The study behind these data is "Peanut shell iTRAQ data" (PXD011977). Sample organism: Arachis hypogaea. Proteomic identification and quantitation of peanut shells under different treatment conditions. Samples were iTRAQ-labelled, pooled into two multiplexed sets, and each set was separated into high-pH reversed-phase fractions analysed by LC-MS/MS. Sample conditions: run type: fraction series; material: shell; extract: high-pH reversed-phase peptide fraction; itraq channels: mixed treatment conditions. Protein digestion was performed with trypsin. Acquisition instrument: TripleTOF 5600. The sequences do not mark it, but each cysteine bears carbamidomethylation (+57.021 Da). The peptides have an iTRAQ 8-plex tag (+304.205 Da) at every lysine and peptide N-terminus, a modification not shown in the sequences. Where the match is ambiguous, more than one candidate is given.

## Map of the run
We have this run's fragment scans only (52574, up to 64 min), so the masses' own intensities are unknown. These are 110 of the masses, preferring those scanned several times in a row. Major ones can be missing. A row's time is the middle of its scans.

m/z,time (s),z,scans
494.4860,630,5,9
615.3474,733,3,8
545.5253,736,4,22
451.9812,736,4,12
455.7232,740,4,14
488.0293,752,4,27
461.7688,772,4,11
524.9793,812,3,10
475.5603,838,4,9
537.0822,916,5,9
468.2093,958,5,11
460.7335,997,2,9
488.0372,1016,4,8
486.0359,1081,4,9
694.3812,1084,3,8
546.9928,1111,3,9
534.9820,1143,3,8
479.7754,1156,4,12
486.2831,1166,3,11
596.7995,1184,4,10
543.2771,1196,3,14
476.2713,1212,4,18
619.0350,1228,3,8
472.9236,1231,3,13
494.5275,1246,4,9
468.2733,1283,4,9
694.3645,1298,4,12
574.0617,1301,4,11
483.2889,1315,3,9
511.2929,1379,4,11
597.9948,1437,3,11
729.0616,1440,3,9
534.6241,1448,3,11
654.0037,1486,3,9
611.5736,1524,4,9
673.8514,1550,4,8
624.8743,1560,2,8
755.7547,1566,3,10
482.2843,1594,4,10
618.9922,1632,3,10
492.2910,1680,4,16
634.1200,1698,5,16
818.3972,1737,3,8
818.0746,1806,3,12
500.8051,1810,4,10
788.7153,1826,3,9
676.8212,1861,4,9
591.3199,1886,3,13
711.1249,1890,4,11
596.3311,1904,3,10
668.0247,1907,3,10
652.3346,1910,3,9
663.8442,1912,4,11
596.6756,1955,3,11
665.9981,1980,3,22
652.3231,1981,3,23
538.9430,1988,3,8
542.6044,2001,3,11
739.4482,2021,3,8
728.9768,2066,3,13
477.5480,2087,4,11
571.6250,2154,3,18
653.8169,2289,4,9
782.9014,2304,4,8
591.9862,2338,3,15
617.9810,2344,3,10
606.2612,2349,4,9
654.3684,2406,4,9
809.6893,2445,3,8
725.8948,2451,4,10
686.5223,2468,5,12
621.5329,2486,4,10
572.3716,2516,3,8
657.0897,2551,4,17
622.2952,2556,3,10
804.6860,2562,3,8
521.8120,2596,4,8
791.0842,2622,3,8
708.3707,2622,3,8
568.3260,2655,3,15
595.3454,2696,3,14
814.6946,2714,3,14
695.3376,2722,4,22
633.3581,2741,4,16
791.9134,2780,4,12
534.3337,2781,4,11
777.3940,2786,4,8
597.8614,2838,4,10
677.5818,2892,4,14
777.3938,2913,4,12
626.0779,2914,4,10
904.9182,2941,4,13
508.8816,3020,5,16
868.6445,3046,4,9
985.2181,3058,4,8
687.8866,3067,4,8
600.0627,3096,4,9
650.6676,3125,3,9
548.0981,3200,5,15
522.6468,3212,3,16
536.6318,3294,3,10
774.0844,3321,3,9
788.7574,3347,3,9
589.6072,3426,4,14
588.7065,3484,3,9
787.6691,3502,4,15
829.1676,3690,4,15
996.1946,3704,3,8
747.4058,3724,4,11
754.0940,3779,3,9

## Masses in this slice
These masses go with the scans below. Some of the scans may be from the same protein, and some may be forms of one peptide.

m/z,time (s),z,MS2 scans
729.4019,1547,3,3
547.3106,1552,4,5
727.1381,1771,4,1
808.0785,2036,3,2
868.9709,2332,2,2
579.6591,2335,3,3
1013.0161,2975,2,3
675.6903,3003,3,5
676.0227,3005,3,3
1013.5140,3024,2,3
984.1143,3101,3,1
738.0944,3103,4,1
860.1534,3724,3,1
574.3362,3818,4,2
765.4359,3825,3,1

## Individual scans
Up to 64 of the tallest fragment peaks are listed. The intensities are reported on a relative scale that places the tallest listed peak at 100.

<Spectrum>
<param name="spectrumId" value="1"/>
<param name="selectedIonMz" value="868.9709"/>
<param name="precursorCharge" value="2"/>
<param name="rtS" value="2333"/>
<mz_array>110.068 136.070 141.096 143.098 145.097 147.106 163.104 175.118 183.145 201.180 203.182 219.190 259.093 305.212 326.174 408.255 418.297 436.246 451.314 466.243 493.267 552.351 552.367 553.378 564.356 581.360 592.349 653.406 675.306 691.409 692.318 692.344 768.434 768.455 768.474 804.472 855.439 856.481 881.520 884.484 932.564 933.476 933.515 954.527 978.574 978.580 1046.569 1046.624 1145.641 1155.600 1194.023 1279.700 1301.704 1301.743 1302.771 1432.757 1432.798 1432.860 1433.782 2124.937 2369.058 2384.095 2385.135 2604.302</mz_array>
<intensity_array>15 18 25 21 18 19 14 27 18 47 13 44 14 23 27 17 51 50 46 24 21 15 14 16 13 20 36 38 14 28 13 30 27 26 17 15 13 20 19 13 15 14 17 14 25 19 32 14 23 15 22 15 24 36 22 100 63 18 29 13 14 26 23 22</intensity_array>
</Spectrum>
Hits:
1. MGVVLQLPEGSFR: 99%
Peak assignments:
* 175.118 = y1
* 305.212 = intact tag
* 408.255 = a1
* 436.246 = b1
* 466.243 = y4
* 493.267 = b2
* 564.356 = a3
* 592.349 = b3
* 675.306 = y6-17
* 691.409 = b4
* 692.344 = y6
* 932.564 = b6
* 933.476 = y8
* 1046.569 = y9
* 1145.641 = y10
* 1301.704 = y12

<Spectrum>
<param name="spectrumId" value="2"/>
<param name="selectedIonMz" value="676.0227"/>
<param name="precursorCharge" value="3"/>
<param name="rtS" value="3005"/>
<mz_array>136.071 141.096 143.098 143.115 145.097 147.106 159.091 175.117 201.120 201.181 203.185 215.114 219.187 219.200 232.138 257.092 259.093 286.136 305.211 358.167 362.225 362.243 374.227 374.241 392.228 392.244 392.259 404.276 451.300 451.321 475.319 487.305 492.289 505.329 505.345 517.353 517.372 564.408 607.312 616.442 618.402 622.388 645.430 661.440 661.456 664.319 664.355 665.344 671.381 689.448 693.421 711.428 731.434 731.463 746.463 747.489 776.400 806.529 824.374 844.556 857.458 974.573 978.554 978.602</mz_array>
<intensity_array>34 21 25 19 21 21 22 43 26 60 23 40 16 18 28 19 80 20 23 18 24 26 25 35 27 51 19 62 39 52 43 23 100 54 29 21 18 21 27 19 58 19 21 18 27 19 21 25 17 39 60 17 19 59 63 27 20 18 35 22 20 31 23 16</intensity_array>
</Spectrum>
Hits:
1. SILAGLDLNCGN(+0.98)FLGR picked at isotope +1: 60%
2. SILAGLDLN(+0.98)CGN(+0.98)FLGR: 30%
A deamidated peptide is hard to tell from a heavier isotope of the unmodified one.
Peak assignments (best match):
* 175.117 = y1
* 215.114 = y2-17
* 232.138 = y2
* 286.136 = int. GLD
* 305.211 = intact tag
* 392.244 = b1
* 487.305 = b2-18
* 492.289 = y4
* 505.329 = b2
* 607.312 = y5
* 618.402 = b3
* 689.448 = b4
* 746.463 = b5
* 824.374 = y7
* 974.573 = b7

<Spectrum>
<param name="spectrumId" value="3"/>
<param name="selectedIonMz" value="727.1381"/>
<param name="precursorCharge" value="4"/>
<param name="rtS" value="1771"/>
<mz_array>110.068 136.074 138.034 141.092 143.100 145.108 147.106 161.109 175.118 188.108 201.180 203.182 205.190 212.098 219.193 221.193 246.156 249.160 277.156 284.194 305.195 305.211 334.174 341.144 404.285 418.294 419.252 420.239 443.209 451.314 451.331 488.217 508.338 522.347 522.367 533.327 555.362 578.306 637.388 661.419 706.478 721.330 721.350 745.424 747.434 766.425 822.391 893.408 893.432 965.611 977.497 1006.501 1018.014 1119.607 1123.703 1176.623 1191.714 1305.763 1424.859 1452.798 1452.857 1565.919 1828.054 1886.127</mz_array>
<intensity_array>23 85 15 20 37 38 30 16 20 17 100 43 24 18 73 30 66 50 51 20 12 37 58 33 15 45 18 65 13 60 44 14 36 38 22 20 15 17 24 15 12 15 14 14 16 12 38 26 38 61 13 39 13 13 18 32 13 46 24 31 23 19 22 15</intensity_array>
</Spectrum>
Hits:
1. DLKPENFLFDTPNEDAK: 99%
Peak assignments:
* 305.211 = intact tag
* 420.239 = b1
* 451.314 = y1
* 522.347 = y2
* 533.327 = b2
* 637.388 = y3
* 766.425 = y4
* 965.611 = b3
* 1191.714 = b5
* 1305.763 = b6
* 1452.857 = b7
* 1565.919 = b8

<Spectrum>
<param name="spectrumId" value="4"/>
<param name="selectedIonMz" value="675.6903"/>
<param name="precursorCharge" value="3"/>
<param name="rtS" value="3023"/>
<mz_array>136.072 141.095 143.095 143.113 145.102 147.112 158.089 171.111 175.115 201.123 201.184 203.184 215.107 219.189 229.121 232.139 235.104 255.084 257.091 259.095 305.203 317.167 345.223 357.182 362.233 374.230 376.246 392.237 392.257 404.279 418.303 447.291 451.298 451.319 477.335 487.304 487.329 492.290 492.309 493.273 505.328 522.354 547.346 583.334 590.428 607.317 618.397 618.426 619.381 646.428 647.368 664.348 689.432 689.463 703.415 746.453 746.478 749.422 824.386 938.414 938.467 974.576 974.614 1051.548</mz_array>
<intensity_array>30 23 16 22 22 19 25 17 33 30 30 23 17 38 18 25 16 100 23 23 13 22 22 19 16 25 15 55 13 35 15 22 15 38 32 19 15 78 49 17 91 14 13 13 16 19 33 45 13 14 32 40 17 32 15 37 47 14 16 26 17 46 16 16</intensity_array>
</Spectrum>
Hits:
1. SILAGLDLNCGN(+0.98)FLGR: 98%
Peak assignments:
* 158.089 = y1-17
* 232.139 = y2
* 345.223 = y3
* 477.335 = a2
* 492.290 = y4
* 505.328 = b2
* 590.428 = a3
* 607.317 = y5
* 664.348 = y6
* 689.463 = b4
* 746.478 = b5
* 824.386 = y7
* 938.414 = y8
* 974.576 = b7

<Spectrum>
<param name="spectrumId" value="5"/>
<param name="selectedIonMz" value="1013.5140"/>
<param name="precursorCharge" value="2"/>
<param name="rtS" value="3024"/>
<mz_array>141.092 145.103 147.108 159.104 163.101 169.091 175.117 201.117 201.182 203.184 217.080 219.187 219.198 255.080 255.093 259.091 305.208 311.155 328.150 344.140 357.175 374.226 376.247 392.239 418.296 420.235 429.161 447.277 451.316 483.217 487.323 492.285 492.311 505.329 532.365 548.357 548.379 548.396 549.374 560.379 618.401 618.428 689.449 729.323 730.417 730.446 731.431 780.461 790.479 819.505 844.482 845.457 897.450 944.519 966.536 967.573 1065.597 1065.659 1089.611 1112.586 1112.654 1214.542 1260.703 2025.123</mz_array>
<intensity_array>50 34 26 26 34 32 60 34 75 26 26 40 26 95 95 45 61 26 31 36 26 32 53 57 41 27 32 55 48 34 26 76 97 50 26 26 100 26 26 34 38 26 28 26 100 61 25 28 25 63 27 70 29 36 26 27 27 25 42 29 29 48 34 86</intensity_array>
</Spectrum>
Hits:
1. SILAGLDLNCGN(+0.98)FLGR picked at isotope +1: 30%
2. SILAGLDLN(+0.98)CGN(+0.98)FLGR: 20%
A deamidated peptide is hard to tell from a heavier isotope of the unmodified one.
Peak assignments (best match):
* 175.117 = y1
* 305.208 = intact tag
* 392.239 = b1
* 487.323 = b2-18
* 492.285 = y4
* 505.329 = b2
* 618.401 = b3
* 689.449 = b4

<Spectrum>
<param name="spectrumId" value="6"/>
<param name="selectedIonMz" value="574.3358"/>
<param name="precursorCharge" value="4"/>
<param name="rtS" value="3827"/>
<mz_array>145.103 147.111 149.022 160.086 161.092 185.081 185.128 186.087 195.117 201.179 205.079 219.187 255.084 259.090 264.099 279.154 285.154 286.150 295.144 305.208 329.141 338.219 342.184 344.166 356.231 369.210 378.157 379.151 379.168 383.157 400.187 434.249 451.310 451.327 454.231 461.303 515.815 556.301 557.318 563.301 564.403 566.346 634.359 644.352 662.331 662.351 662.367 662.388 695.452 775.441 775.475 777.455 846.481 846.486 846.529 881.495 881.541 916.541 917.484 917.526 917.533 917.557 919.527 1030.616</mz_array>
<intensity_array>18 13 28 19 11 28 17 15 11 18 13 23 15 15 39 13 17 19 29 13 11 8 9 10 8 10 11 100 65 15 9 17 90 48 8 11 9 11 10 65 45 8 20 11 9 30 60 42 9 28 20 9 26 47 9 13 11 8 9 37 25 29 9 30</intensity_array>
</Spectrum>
Hits:
1. EEVIAALVANVDAMIK: 99%
Peak assignments:
* 285.154 = int. VAN
* 434.249 = b1
* 451.310 = y1
* 563.301 = b2
* 564.403 = y2
* 634.359 = a3
* 644.352 = b3-18
* 662.367 = b3
* 695.452 = y3
* 775.441 = b4
* 846.486 = b5
* 881.495 = y5
* 917.526 = b6
* 1030.616 = b7

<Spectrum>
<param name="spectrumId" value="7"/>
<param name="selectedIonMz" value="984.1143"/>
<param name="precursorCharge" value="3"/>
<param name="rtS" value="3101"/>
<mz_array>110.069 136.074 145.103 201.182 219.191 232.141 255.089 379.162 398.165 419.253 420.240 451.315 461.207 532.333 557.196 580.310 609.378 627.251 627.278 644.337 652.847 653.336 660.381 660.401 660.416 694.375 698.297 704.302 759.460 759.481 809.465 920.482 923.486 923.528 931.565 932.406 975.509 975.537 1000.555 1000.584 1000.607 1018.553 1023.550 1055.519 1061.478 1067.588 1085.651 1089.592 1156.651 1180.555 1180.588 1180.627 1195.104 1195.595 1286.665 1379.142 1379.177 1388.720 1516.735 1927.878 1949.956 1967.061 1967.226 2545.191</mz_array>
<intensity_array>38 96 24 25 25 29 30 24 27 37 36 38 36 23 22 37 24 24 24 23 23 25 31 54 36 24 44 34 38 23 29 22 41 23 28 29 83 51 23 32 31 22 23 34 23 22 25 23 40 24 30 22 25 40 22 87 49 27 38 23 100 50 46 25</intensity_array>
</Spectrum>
Hits:
1. DFGLGEVHLDEMIQEIDQDNDGR picked at isotope +1: 60%
2. DFGLGEVHLDEMIQ(+0.98)EIDQDNDGR: 10%
A deamidated peptide is hard to tell from a heavier isotope of the unmodified one.
Peak assignments (best match):
* 110.069 = immonium H
* 232.141 = y2
* 420.240 = b1
* 461.207 = y4
* 580.310 = b8^2
* 694.375 = b10^2
* 704.302 = y6
* 923.486 = b6
* 932.406 = y8
* 1379.142 = b22-18^2
* 1516.735 = b11
* 1927.878 = y16

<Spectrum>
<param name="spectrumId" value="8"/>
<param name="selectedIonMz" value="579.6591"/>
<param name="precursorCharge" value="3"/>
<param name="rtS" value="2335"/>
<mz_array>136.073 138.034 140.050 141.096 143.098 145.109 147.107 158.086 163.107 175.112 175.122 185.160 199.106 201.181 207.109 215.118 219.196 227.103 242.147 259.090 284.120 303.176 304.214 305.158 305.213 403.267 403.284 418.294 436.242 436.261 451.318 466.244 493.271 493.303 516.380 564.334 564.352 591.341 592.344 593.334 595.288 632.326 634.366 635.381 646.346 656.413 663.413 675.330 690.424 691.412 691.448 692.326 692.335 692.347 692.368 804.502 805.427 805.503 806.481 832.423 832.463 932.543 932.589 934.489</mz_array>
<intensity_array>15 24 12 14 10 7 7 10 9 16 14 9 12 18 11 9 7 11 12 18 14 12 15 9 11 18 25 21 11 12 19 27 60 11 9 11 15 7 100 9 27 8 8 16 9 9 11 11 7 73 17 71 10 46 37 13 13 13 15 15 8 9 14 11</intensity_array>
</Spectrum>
Same neutral mass as scan 1, at another charge and at about the same time. The peaks in common include scan 1's b2, b3, b4, b6, y1, y4 and y6.
Hits:
1. MGVVLQLPEGSFR: 99%
Peak assignments:
* 175.122 = y1
* 305.158 = y2-17
* 305.213 = intact tag
* 436.261 = b1
* 466.244 = y4
* 493.271 = b2
* 564.352 = a3
* 592.344 = b3
* 595.288 = y5
* 691.412 = b4
* 692.335 = y6
* 804.502 = b5
* 805.427 = y7
* 805.503 = b5+i
* 932.543 = b6

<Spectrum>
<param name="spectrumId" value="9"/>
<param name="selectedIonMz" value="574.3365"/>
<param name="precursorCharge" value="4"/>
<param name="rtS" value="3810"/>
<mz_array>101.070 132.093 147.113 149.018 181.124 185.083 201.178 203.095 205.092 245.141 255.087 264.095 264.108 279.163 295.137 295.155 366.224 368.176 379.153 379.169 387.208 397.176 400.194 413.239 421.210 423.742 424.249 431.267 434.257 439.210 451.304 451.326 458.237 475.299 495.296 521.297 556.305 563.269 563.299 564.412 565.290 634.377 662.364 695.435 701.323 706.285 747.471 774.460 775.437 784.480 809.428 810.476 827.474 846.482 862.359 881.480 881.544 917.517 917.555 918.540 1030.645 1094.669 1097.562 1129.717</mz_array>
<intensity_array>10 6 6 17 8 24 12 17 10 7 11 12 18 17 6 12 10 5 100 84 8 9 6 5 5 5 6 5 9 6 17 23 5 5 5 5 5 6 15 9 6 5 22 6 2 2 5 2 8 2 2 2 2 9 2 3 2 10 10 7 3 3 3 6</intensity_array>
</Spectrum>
The same precursor as scan 6 and at about the same time. Shared peaks include scan 6's b1, b2, b3, b4, b5, b6, y2 and y3.
Hits:
1. EEVIAALVANVDAMIK: 99%
Peak assignments:
* 434.257 = b1
* 451.326 = y1
* 563.299 = b2
* 564.412 = y2
* 634.377 = a3
* 662.364 = b3
* 695.435 = y3
* 775.437 = b4
* 846.482 = b5
* 917.517 = b6

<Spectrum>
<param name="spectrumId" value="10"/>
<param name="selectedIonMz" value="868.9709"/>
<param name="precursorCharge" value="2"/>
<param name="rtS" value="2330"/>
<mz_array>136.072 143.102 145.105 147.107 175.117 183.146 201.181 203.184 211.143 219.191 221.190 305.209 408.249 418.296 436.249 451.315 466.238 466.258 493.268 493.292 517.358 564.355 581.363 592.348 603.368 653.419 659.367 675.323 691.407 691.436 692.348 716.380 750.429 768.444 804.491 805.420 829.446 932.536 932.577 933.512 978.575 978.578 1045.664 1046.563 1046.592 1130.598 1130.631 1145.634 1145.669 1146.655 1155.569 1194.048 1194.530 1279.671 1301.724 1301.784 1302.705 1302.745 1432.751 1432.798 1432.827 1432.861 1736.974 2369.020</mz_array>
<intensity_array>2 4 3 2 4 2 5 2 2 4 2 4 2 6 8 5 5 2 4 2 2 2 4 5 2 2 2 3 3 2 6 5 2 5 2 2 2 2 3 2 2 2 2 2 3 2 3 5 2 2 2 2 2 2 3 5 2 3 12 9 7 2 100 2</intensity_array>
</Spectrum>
Same precursor as scan 1 and at about the same time. Shared peaks include scan 1's b3, b4, y1, y4, y6, y9, y10 and y12.
Hits:
1. MGVVLQLPEGSFR: 99%
Peak assignments:
* 175.117 = y1
* 305.209 = intact tag
* 408.249 = a1
* 436.249 = b1
* 466.238 = y4
* 493.268 = b2
* 564.355 = a3
* 592.348 = b3
* 675.323 = y6-17
* 691.407 = b4
* 692.348 = y6
* 804.491 = b5
* 805.420 = y7
* 932.536 = b6
* 1046.563 = y9
* 1145.634 = y10
* 1301.724 = y12

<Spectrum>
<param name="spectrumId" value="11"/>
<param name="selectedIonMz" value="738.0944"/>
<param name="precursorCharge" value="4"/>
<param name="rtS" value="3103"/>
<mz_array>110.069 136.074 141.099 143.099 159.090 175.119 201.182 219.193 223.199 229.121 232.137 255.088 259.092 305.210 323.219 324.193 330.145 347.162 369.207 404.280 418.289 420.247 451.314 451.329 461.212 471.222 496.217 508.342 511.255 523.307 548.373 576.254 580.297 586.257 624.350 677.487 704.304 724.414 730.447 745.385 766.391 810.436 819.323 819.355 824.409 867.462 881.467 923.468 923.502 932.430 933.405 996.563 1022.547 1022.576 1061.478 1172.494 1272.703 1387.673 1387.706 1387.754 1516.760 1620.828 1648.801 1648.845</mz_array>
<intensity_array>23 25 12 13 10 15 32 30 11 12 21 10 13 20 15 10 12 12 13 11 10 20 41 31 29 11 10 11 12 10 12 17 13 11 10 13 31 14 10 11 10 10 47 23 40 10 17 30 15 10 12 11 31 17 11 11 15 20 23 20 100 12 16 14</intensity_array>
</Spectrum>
Hits:
1. DFGLGEVHLDEMIQEIDQDNDGR: 99%
Peak assignments:
* 110.069 = immonium H
* 175.119 = y1
* 229.121 = int. EV
* 232.137 = y2
* 330.145 = y3-17
* 347.162 = y3
* 420.247 = b1
* 461.212 = y4
* 580.297 = b8^2
* 586.257 = y10-18^2
* 704.304 = y6
* 819.323 = y7
* 824.409 = b12^2
* 923.468 = b6
* 1022.547 = b7
* 1172.494 = y10-17
* 1272.703 = b9
* 1387.706 = b10
* 1516.760 = b11

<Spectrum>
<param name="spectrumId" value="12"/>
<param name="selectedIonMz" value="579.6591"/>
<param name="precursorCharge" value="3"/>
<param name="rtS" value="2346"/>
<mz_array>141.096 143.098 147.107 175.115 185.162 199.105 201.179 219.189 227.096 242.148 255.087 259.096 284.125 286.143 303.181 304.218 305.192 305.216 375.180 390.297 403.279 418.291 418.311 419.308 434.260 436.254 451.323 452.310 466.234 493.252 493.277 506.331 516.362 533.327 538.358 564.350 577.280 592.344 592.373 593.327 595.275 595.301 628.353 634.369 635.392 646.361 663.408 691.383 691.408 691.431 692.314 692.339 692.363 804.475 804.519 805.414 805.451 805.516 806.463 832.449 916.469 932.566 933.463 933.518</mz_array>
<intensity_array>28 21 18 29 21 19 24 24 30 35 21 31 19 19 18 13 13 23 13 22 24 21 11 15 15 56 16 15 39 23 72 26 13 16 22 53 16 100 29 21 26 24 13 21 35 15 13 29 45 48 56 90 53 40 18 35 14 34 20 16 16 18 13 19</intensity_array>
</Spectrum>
Same precursor as scan 8 and at about the same time. The peaks in common include scan 8's b1, b2, b3, b4, y4, y5, y6 and y7.
Hits:
1. MGVVLQLPEGSFR: 99%
Peak assignments:
* 284.125 = int. PEG
* 436.254 = b1
* 466.234 = y4
* 493.277 = b2
* 564.350 = a3
* 577.280 = y5-18
* 592.344 = b3
* 595.275 = y5
* 691.408 = b4
* 692.339 = y6
* 805.414 = y7
* 916.469 = y8-17
* 932.566 = b6
* 933.463 = y8

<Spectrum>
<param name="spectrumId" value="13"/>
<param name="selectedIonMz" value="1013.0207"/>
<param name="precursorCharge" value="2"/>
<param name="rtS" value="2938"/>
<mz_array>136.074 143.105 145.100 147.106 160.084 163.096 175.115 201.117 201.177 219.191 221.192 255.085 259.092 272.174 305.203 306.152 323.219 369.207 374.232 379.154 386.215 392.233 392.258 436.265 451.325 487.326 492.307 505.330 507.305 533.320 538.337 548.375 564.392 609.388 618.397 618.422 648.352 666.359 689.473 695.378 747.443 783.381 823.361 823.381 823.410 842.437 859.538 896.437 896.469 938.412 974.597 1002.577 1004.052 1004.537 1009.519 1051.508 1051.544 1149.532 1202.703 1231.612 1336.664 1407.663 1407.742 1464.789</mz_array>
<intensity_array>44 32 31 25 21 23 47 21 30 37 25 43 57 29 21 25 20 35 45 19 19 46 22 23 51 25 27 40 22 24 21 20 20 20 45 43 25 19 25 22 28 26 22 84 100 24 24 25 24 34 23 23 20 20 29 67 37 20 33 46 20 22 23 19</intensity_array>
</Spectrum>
Same neutral mass as scan 4, at another charge. A modification may sit on another residue here, which would move the fragments between the two sites. The peaks in common include that scan's b2, b7 and y8.
Hits:
1. SILAGLDLN(+0.98)CGNFLGR: 65%
Peak assignments:
* 487.326 = b2-18
* 505.330 = b2
* 618.422 = b3
* 823.381 = y7
* 938.412 = y8
* 974.597 = b7
* 1004.052 = precursor-18^2
* 1004.537 = precursor-17^2
* 1051.508 = y9
* 1202.703 = b9
* 1336.664 = y12
* 1407.663 = y13

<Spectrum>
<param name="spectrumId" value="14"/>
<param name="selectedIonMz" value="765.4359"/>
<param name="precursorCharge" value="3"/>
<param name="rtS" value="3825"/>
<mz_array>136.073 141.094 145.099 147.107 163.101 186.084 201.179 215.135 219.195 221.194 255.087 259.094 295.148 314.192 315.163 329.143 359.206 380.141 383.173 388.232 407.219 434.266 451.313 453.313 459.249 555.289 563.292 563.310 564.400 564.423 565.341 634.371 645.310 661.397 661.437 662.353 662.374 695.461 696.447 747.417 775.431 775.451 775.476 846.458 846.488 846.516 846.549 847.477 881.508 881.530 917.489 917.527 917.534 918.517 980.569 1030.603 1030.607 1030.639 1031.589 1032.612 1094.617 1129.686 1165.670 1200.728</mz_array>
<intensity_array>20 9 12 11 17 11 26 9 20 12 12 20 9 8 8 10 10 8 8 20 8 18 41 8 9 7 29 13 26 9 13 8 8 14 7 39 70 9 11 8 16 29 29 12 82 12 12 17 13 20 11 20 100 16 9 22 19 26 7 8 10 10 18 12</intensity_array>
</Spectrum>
Same neutral mass as scan 6, at another charge and at about the same time. Recurring here: scan 6's b3, b4, b5, b6, b7, y1, y2 and y5.
Hits:
1. EEVIAALVANVDAMIK: 99%
Peak assignments:
* 329.143 = int. NVD
* 451.313 = y1
* 563.292 = b2
* 564.400 = y2
* 634.371 = a3
* 662.374 = b3
* 775.451 = b4
* 846.488 = b5
* 881.508 = y5
* 917.527 = b6
* 980.569 = y6
* 1030.607 = b7
* 1094.617 = y7
* 1129.686 = b8
* 1165.670 = y8
* 1200.728 = b9

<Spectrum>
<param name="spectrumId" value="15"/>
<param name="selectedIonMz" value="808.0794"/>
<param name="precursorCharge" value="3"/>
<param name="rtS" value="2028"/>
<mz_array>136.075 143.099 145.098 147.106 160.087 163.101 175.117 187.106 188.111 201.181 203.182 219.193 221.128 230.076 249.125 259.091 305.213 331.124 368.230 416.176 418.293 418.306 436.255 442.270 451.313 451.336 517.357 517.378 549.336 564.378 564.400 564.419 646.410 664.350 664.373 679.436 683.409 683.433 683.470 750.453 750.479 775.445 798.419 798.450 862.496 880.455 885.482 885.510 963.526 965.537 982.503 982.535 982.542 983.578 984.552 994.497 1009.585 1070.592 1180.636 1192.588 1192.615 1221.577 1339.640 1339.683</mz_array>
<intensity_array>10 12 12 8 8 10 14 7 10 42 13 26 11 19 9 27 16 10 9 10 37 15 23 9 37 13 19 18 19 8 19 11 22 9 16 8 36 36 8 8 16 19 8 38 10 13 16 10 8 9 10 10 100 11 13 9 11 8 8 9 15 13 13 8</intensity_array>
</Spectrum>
Hits:
1. MIDTDNSGTITFEELK: 99%
Peak assignments:
* 305.213 = intact tag
* 436.255 = b1
* 451.313 = y1
* 549.336 = b2
* 564.400 = y2
* 664.373 = b3
* 880.455 = b5
* 994.497 = b6
* 1070.592 = y6
* 1221.577 = b9-18

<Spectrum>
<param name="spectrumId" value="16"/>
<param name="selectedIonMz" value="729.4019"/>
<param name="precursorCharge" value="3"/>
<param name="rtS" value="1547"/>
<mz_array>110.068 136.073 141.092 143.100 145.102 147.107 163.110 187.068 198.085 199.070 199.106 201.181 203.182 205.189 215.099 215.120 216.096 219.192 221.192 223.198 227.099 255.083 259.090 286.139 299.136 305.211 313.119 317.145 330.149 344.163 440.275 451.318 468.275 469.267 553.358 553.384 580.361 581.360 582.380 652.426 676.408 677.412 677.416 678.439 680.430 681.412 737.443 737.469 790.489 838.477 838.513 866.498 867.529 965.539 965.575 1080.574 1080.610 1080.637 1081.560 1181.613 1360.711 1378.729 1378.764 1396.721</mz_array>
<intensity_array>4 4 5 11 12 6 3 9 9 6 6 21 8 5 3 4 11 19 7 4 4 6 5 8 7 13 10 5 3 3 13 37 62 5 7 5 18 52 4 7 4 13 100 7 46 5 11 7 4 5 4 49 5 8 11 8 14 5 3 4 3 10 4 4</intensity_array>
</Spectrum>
Hits:
1. YLVGEVDTNTLPEK: 99%
Peak assignments:
* 136.073 = immonium Y
* 198.085 = int. TN-18
* 216.096 = int. TN
* 286.139 = int. VGE
* 299.136 = int. TNT-18
* 305.211 = intact tag
* 317.145 = int. TNT
* 440.275 = a1
* 451.318 = y1
* 468.275 = b1
* 553.358 = a2
* 580.361 = y2
* 581.360 = b2
* 652.426 = a3
* 677.412 = y3
* 680.430 = b3
* 737.443 = b4
* 790.489 = y4
* 866.498 = b5
* 965.575 = b6
* 1080.574 = b7
* 1181.613 = b8
* 1378.729 = b10-18
* 1396.721 = b10

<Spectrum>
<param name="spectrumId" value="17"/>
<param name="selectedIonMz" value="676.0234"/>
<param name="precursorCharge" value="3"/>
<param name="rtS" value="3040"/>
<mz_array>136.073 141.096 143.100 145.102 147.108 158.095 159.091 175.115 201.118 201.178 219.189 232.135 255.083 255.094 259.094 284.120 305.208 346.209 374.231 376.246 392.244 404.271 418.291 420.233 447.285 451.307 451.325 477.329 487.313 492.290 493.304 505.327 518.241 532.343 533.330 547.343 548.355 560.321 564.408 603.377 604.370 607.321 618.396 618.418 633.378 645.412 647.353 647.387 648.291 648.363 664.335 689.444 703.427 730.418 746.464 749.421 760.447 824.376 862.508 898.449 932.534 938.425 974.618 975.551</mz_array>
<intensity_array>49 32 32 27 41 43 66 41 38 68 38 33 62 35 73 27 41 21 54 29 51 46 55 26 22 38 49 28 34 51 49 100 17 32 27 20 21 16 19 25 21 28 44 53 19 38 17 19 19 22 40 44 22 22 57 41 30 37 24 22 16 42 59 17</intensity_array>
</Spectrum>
Hits:
1. SILAGLDLNCGN(+0.98)FLGR picked at isotope +1: 80%
Peak assignments:
* 158.095 = y1-17
* 392.244 = b1
* 477.329 = a2
* 487.313 = b2-18
* 492.290 = y4
* 505.327 = b2
* 607.321 = y5
* 618.418 = b3
* 664.335 = y6
* 689.444 = b4
* 746.464 = b5
* 824.376 = y7
* 938.425 = y8

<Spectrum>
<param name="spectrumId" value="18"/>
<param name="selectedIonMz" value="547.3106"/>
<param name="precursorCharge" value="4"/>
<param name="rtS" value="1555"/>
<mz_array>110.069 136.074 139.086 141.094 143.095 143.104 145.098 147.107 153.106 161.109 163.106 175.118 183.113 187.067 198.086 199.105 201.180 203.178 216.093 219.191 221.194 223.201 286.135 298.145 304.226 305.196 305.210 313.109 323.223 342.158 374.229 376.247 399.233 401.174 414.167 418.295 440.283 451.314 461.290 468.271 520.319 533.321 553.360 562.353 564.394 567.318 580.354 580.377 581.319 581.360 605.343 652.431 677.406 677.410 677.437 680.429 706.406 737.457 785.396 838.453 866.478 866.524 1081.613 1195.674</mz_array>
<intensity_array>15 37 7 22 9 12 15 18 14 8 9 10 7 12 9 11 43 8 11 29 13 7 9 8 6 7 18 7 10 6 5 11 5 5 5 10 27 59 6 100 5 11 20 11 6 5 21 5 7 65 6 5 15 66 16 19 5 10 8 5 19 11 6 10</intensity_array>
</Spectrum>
Same neutral mass as scan 16, in a different charge state and at about the same time. The peaks in common include that scan's b1, b2, b3, b4, y1, y2 and y3.
Hits:
1. YLVGEVDTNTLPEK: 99%
Peak assignments:
* 136.074 = immonium Y
* 305.210 = intact tag
* 440.283 = a1
* 451.314 = y1
* 468.271 = b1
* 553.360 = a2
* 562.353 = y2-18
* 580.354 = y2
* 581.360 = b2
* 652.431 = a3
* 677.410 = y3
* 680.429 = b3
* 737.457 = b4
* 866.478 = b5

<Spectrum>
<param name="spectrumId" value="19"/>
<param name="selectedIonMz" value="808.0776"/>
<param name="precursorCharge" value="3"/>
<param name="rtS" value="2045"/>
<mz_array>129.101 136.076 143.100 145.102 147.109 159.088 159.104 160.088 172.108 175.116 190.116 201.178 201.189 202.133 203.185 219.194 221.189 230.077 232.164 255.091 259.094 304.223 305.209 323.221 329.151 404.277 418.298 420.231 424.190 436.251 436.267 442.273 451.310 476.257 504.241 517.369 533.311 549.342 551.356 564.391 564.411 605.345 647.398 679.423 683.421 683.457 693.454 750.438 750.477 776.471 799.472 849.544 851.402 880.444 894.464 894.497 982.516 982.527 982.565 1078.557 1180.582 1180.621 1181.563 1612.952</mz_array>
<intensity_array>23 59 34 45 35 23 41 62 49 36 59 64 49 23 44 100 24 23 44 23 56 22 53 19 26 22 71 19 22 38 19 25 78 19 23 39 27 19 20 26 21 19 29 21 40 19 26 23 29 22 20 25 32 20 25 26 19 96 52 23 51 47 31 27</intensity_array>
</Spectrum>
Same precursor as scan 15 and at about the same time. Shared peaks include scan 15's b1, b2, b5, y1 and y2.
Hits:
1. MIDTDNSGTITFEELK: 90%
Peak assignments:
* 436.251 = b1
* 451.310 = y1
* 549.342 = b2
* 564.411 = y2
* 693.454 = y3
* 880.444 = b5

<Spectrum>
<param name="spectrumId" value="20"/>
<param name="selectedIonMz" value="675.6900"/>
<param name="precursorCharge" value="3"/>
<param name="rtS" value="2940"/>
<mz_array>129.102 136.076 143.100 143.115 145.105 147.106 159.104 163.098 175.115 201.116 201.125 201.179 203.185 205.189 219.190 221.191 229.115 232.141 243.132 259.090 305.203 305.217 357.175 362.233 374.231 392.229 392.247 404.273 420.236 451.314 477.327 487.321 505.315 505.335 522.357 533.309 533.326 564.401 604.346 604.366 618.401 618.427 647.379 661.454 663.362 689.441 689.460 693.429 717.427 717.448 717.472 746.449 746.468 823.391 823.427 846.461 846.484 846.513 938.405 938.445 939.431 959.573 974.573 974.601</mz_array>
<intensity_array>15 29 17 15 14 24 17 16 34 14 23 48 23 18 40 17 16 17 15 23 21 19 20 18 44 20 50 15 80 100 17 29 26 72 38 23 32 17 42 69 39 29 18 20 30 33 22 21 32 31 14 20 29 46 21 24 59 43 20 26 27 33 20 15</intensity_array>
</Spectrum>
The same precursor as scan 4. A modification may sit on another residue here, which would move the fragments between the two sites. Shared peaks include scan 4's b2, b5, b7, y2 and y8.
Hits:
1. SILAGLDLN(+0.98)CGNFLGR: 95%
2. SILAGLDLNCGNFLGR picked at isotope +1: 5%
A deamidated peptide is hard to tell from a heavier isotope of the unmodified one.
Peak assignments (best match):
* 175.115 = y1
* 232.141 = y2
* 357.175 = int. AGLD
* 392.247 = b1
* 477.327 = a2
* 487.321 = b2-18
* 505.335 = b2
* 618.401 = b3
* 661.454 = a4
* 663.362 = y6
* 689.441 = b4
* 746.468 = b5
* 823.391 = y7
* 938.405 = y8
* 974.573 = b7

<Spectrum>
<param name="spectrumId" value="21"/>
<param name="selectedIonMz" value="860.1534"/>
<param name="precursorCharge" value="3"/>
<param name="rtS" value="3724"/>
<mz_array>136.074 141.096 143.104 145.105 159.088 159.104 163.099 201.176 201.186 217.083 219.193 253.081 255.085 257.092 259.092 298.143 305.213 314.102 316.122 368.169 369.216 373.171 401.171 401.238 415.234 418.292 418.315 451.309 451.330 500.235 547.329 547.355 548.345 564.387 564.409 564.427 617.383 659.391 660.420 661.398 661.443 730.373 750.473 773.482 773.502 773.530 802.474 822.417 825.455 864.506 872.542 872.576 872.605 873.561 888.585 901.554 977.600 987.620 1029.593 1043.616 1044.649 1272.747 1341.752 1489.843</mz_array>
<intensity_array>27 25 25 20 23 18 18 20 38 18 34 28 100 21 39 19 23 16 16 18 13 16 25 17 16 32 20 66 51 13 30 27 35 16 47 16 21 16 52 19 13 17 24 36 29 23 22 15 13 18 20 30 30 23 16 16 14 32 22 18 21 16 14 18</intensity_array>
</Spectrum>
Hits:
1. LELLVDGIDSEILNWIK: 99%
Peak assignments:
* 305.213 = intact tag
* 373.171 = int. GIDS
* 418.292 = b1
* 451.309 = y1
* 547.329 = b2
* 564.409 = y2
* 660.420 = b3
* 750.473 = y3
* 773.502 = b4
* 864.506 = y4
* 872.576 = b5
* 977.600 = y5
* 987.620 = b6
* 1272.747 = b9
* 1341.752 = b10-18

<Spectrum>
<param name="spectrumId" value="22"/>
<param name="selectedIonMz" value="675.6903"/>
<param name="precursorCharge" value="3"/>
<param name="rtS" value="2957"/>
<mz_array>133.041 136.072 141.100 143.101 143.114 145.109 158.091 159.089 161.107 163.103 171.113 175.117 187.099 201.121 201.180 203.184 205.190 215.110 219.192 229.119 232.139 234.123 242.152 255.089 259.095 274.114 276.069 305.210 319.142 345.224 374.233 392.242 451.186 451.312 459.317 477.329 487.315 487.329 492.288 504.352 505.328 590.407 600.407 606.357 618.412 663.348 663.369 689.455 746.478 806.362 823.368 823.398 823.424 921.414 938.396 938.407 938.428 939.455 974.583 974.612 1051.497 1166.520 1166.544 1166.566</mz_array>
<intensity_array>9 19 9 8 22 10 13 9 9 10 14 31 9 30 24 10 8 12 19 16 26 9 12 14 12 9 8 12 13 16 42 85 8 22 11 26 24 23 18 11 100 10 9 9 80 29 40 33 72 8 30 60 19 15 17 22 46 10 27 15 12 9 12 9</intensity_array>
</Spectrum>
Same precursor as scan 4. A modification may sit on another residue here, which would move the fragments between the two sites. Shared peaks include scan 4's b2, b4, b5, b7, y2, y3, y4 and y8.
Hits:
1. SILAGLDLN(+0.98)CGNFLGR: 99%
Peak assignments:
* 158.091 = y1-17
* 171.113 = int. GL
* 175.117 = y1
* 201.121 = int. LD-28
* 215.110 = y2-17
* 229.119 = int. LD
* 232.139 = y2
* 305.210 = intact tag
* 319.142 = int. GNF
* 345.224 = y3
* 392.242 = b1
* 477.329 = a2
* 487.315 = b2-18
* 492.288 = y4
* 505.328 = b2
* 590.407 = a3
* 600.407 = b3-18
* 618.412 = b3
* 663.348 = y6
* 689.455 = b4
* 746.478 = b5
* 806.362 = y7-17
* 823.398 = y7
* 938.407 = y8
* 974.583 = b7
* 1051.497 = y9
* 1166.520 = y10

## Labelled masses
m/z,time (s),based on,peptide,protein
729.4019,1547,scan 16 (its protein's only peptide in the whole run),YLVGEVDTNTLPEK,Cytochrome b5 heme-binding domain-containing protein (A0A445EHT4) (rests on one peptide)
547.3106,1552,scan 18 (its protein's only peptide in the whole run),YLVGEVDTNTLPEK,Cytochrome b5 heme-binding domain-containing protein (A0A445EHT4) (rests on one peptide)
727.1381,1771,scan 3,DLKPENFLFDTPNEDAK,non-specific serine/threonine protein kinase (A0A444XT22)
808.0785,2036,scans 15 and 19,MIDTDNSGTITFEELK,non-specific serine/threonine protein kinase (A0A444XT22)
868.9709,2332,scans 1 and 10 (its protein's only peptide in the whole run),MGVVLQLPEGSFR,Calcium-transporting ATPase (A0A445C8K9) (rests on one peptide)
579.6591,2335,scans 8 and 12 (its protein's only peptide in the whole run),MGVVLQLPEGSFR,Calcium-transporting ATPase (A0A445C8K9) (rests on one peptide)
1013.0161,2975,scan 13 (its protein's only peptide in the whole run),SILAGLDLN(+0.98)CGNFLGR (uncertain),"Fibronectin type III-like domain-containing protein (A0A444ZTH0), if the peptide is right (rests on one peptide)"
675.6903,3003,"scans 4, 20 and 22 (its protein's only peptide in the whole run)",SILAGLDLN(+0.98)CGNFLGR,Fibronectin type III-like domain-containing protein (A0A444ZTH0) (rests on one peptide)
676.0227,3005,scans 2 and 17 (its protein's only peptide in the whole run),SILAGLDLNCGN(+0.98)FLGR picked at isotope +1 (uncertain),"Fibronectin type III-like domain-containing protein (A0A444ZTH0), if the peptide is right (rests on one peptide)"
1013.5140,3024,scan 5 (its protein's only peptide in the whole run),SILAGLDLNCGN(+0.98)FLGR picked at isotope +1 (only a guess),"Fibronectin type III-like domain-containing protein (A0A444ZTH0), if the peptide is right (rests on one peptide)"
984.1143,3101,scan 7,DFGLGEVHLDEMIQEIDQDNDGR picked at isotope +1 (uncertain),"non-specific serine/threonine protein kinase (A0A444XT22), if the peptide is right"
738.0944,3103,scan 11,DFGLGEVHLDEMIQEIDQDNDGR,non-specific serine/threonine protein kinase (A0A444XT22)
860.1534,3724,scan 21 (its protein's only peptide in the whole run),LELLVDGIDSEILNWIK,Protein SIEVE ELEMENT OCCLUSION B (A0A444YT61) (rests on one peptide)
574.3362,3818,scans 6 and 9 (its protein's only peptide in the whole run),EEVIAALVANVDAMIK,Probable bifunctional methylthioribulose-1-phosphate dehydratase/enolase-phosphatase E1 (A0A444Y4A9) (rests on one peptide)
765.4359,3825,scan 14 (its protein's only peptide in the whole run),EEVIAALVANVDAMIK,Probable bifunctional methylthioribulose-1-phosphate dehydratase/enolase-phosphatase E1 (A0A444Y4A9) (rests on one peptide)

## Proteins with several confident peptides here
- Scans 3, 11, 15 and 19: 3 peptides of non-specific serine/threonine protein kinase (Ahy_B09g099165, A0A444XT22). These scans cover residues 155-171, 409-424 and 501-523 of its 562 residues. Scan 7 may belong here too.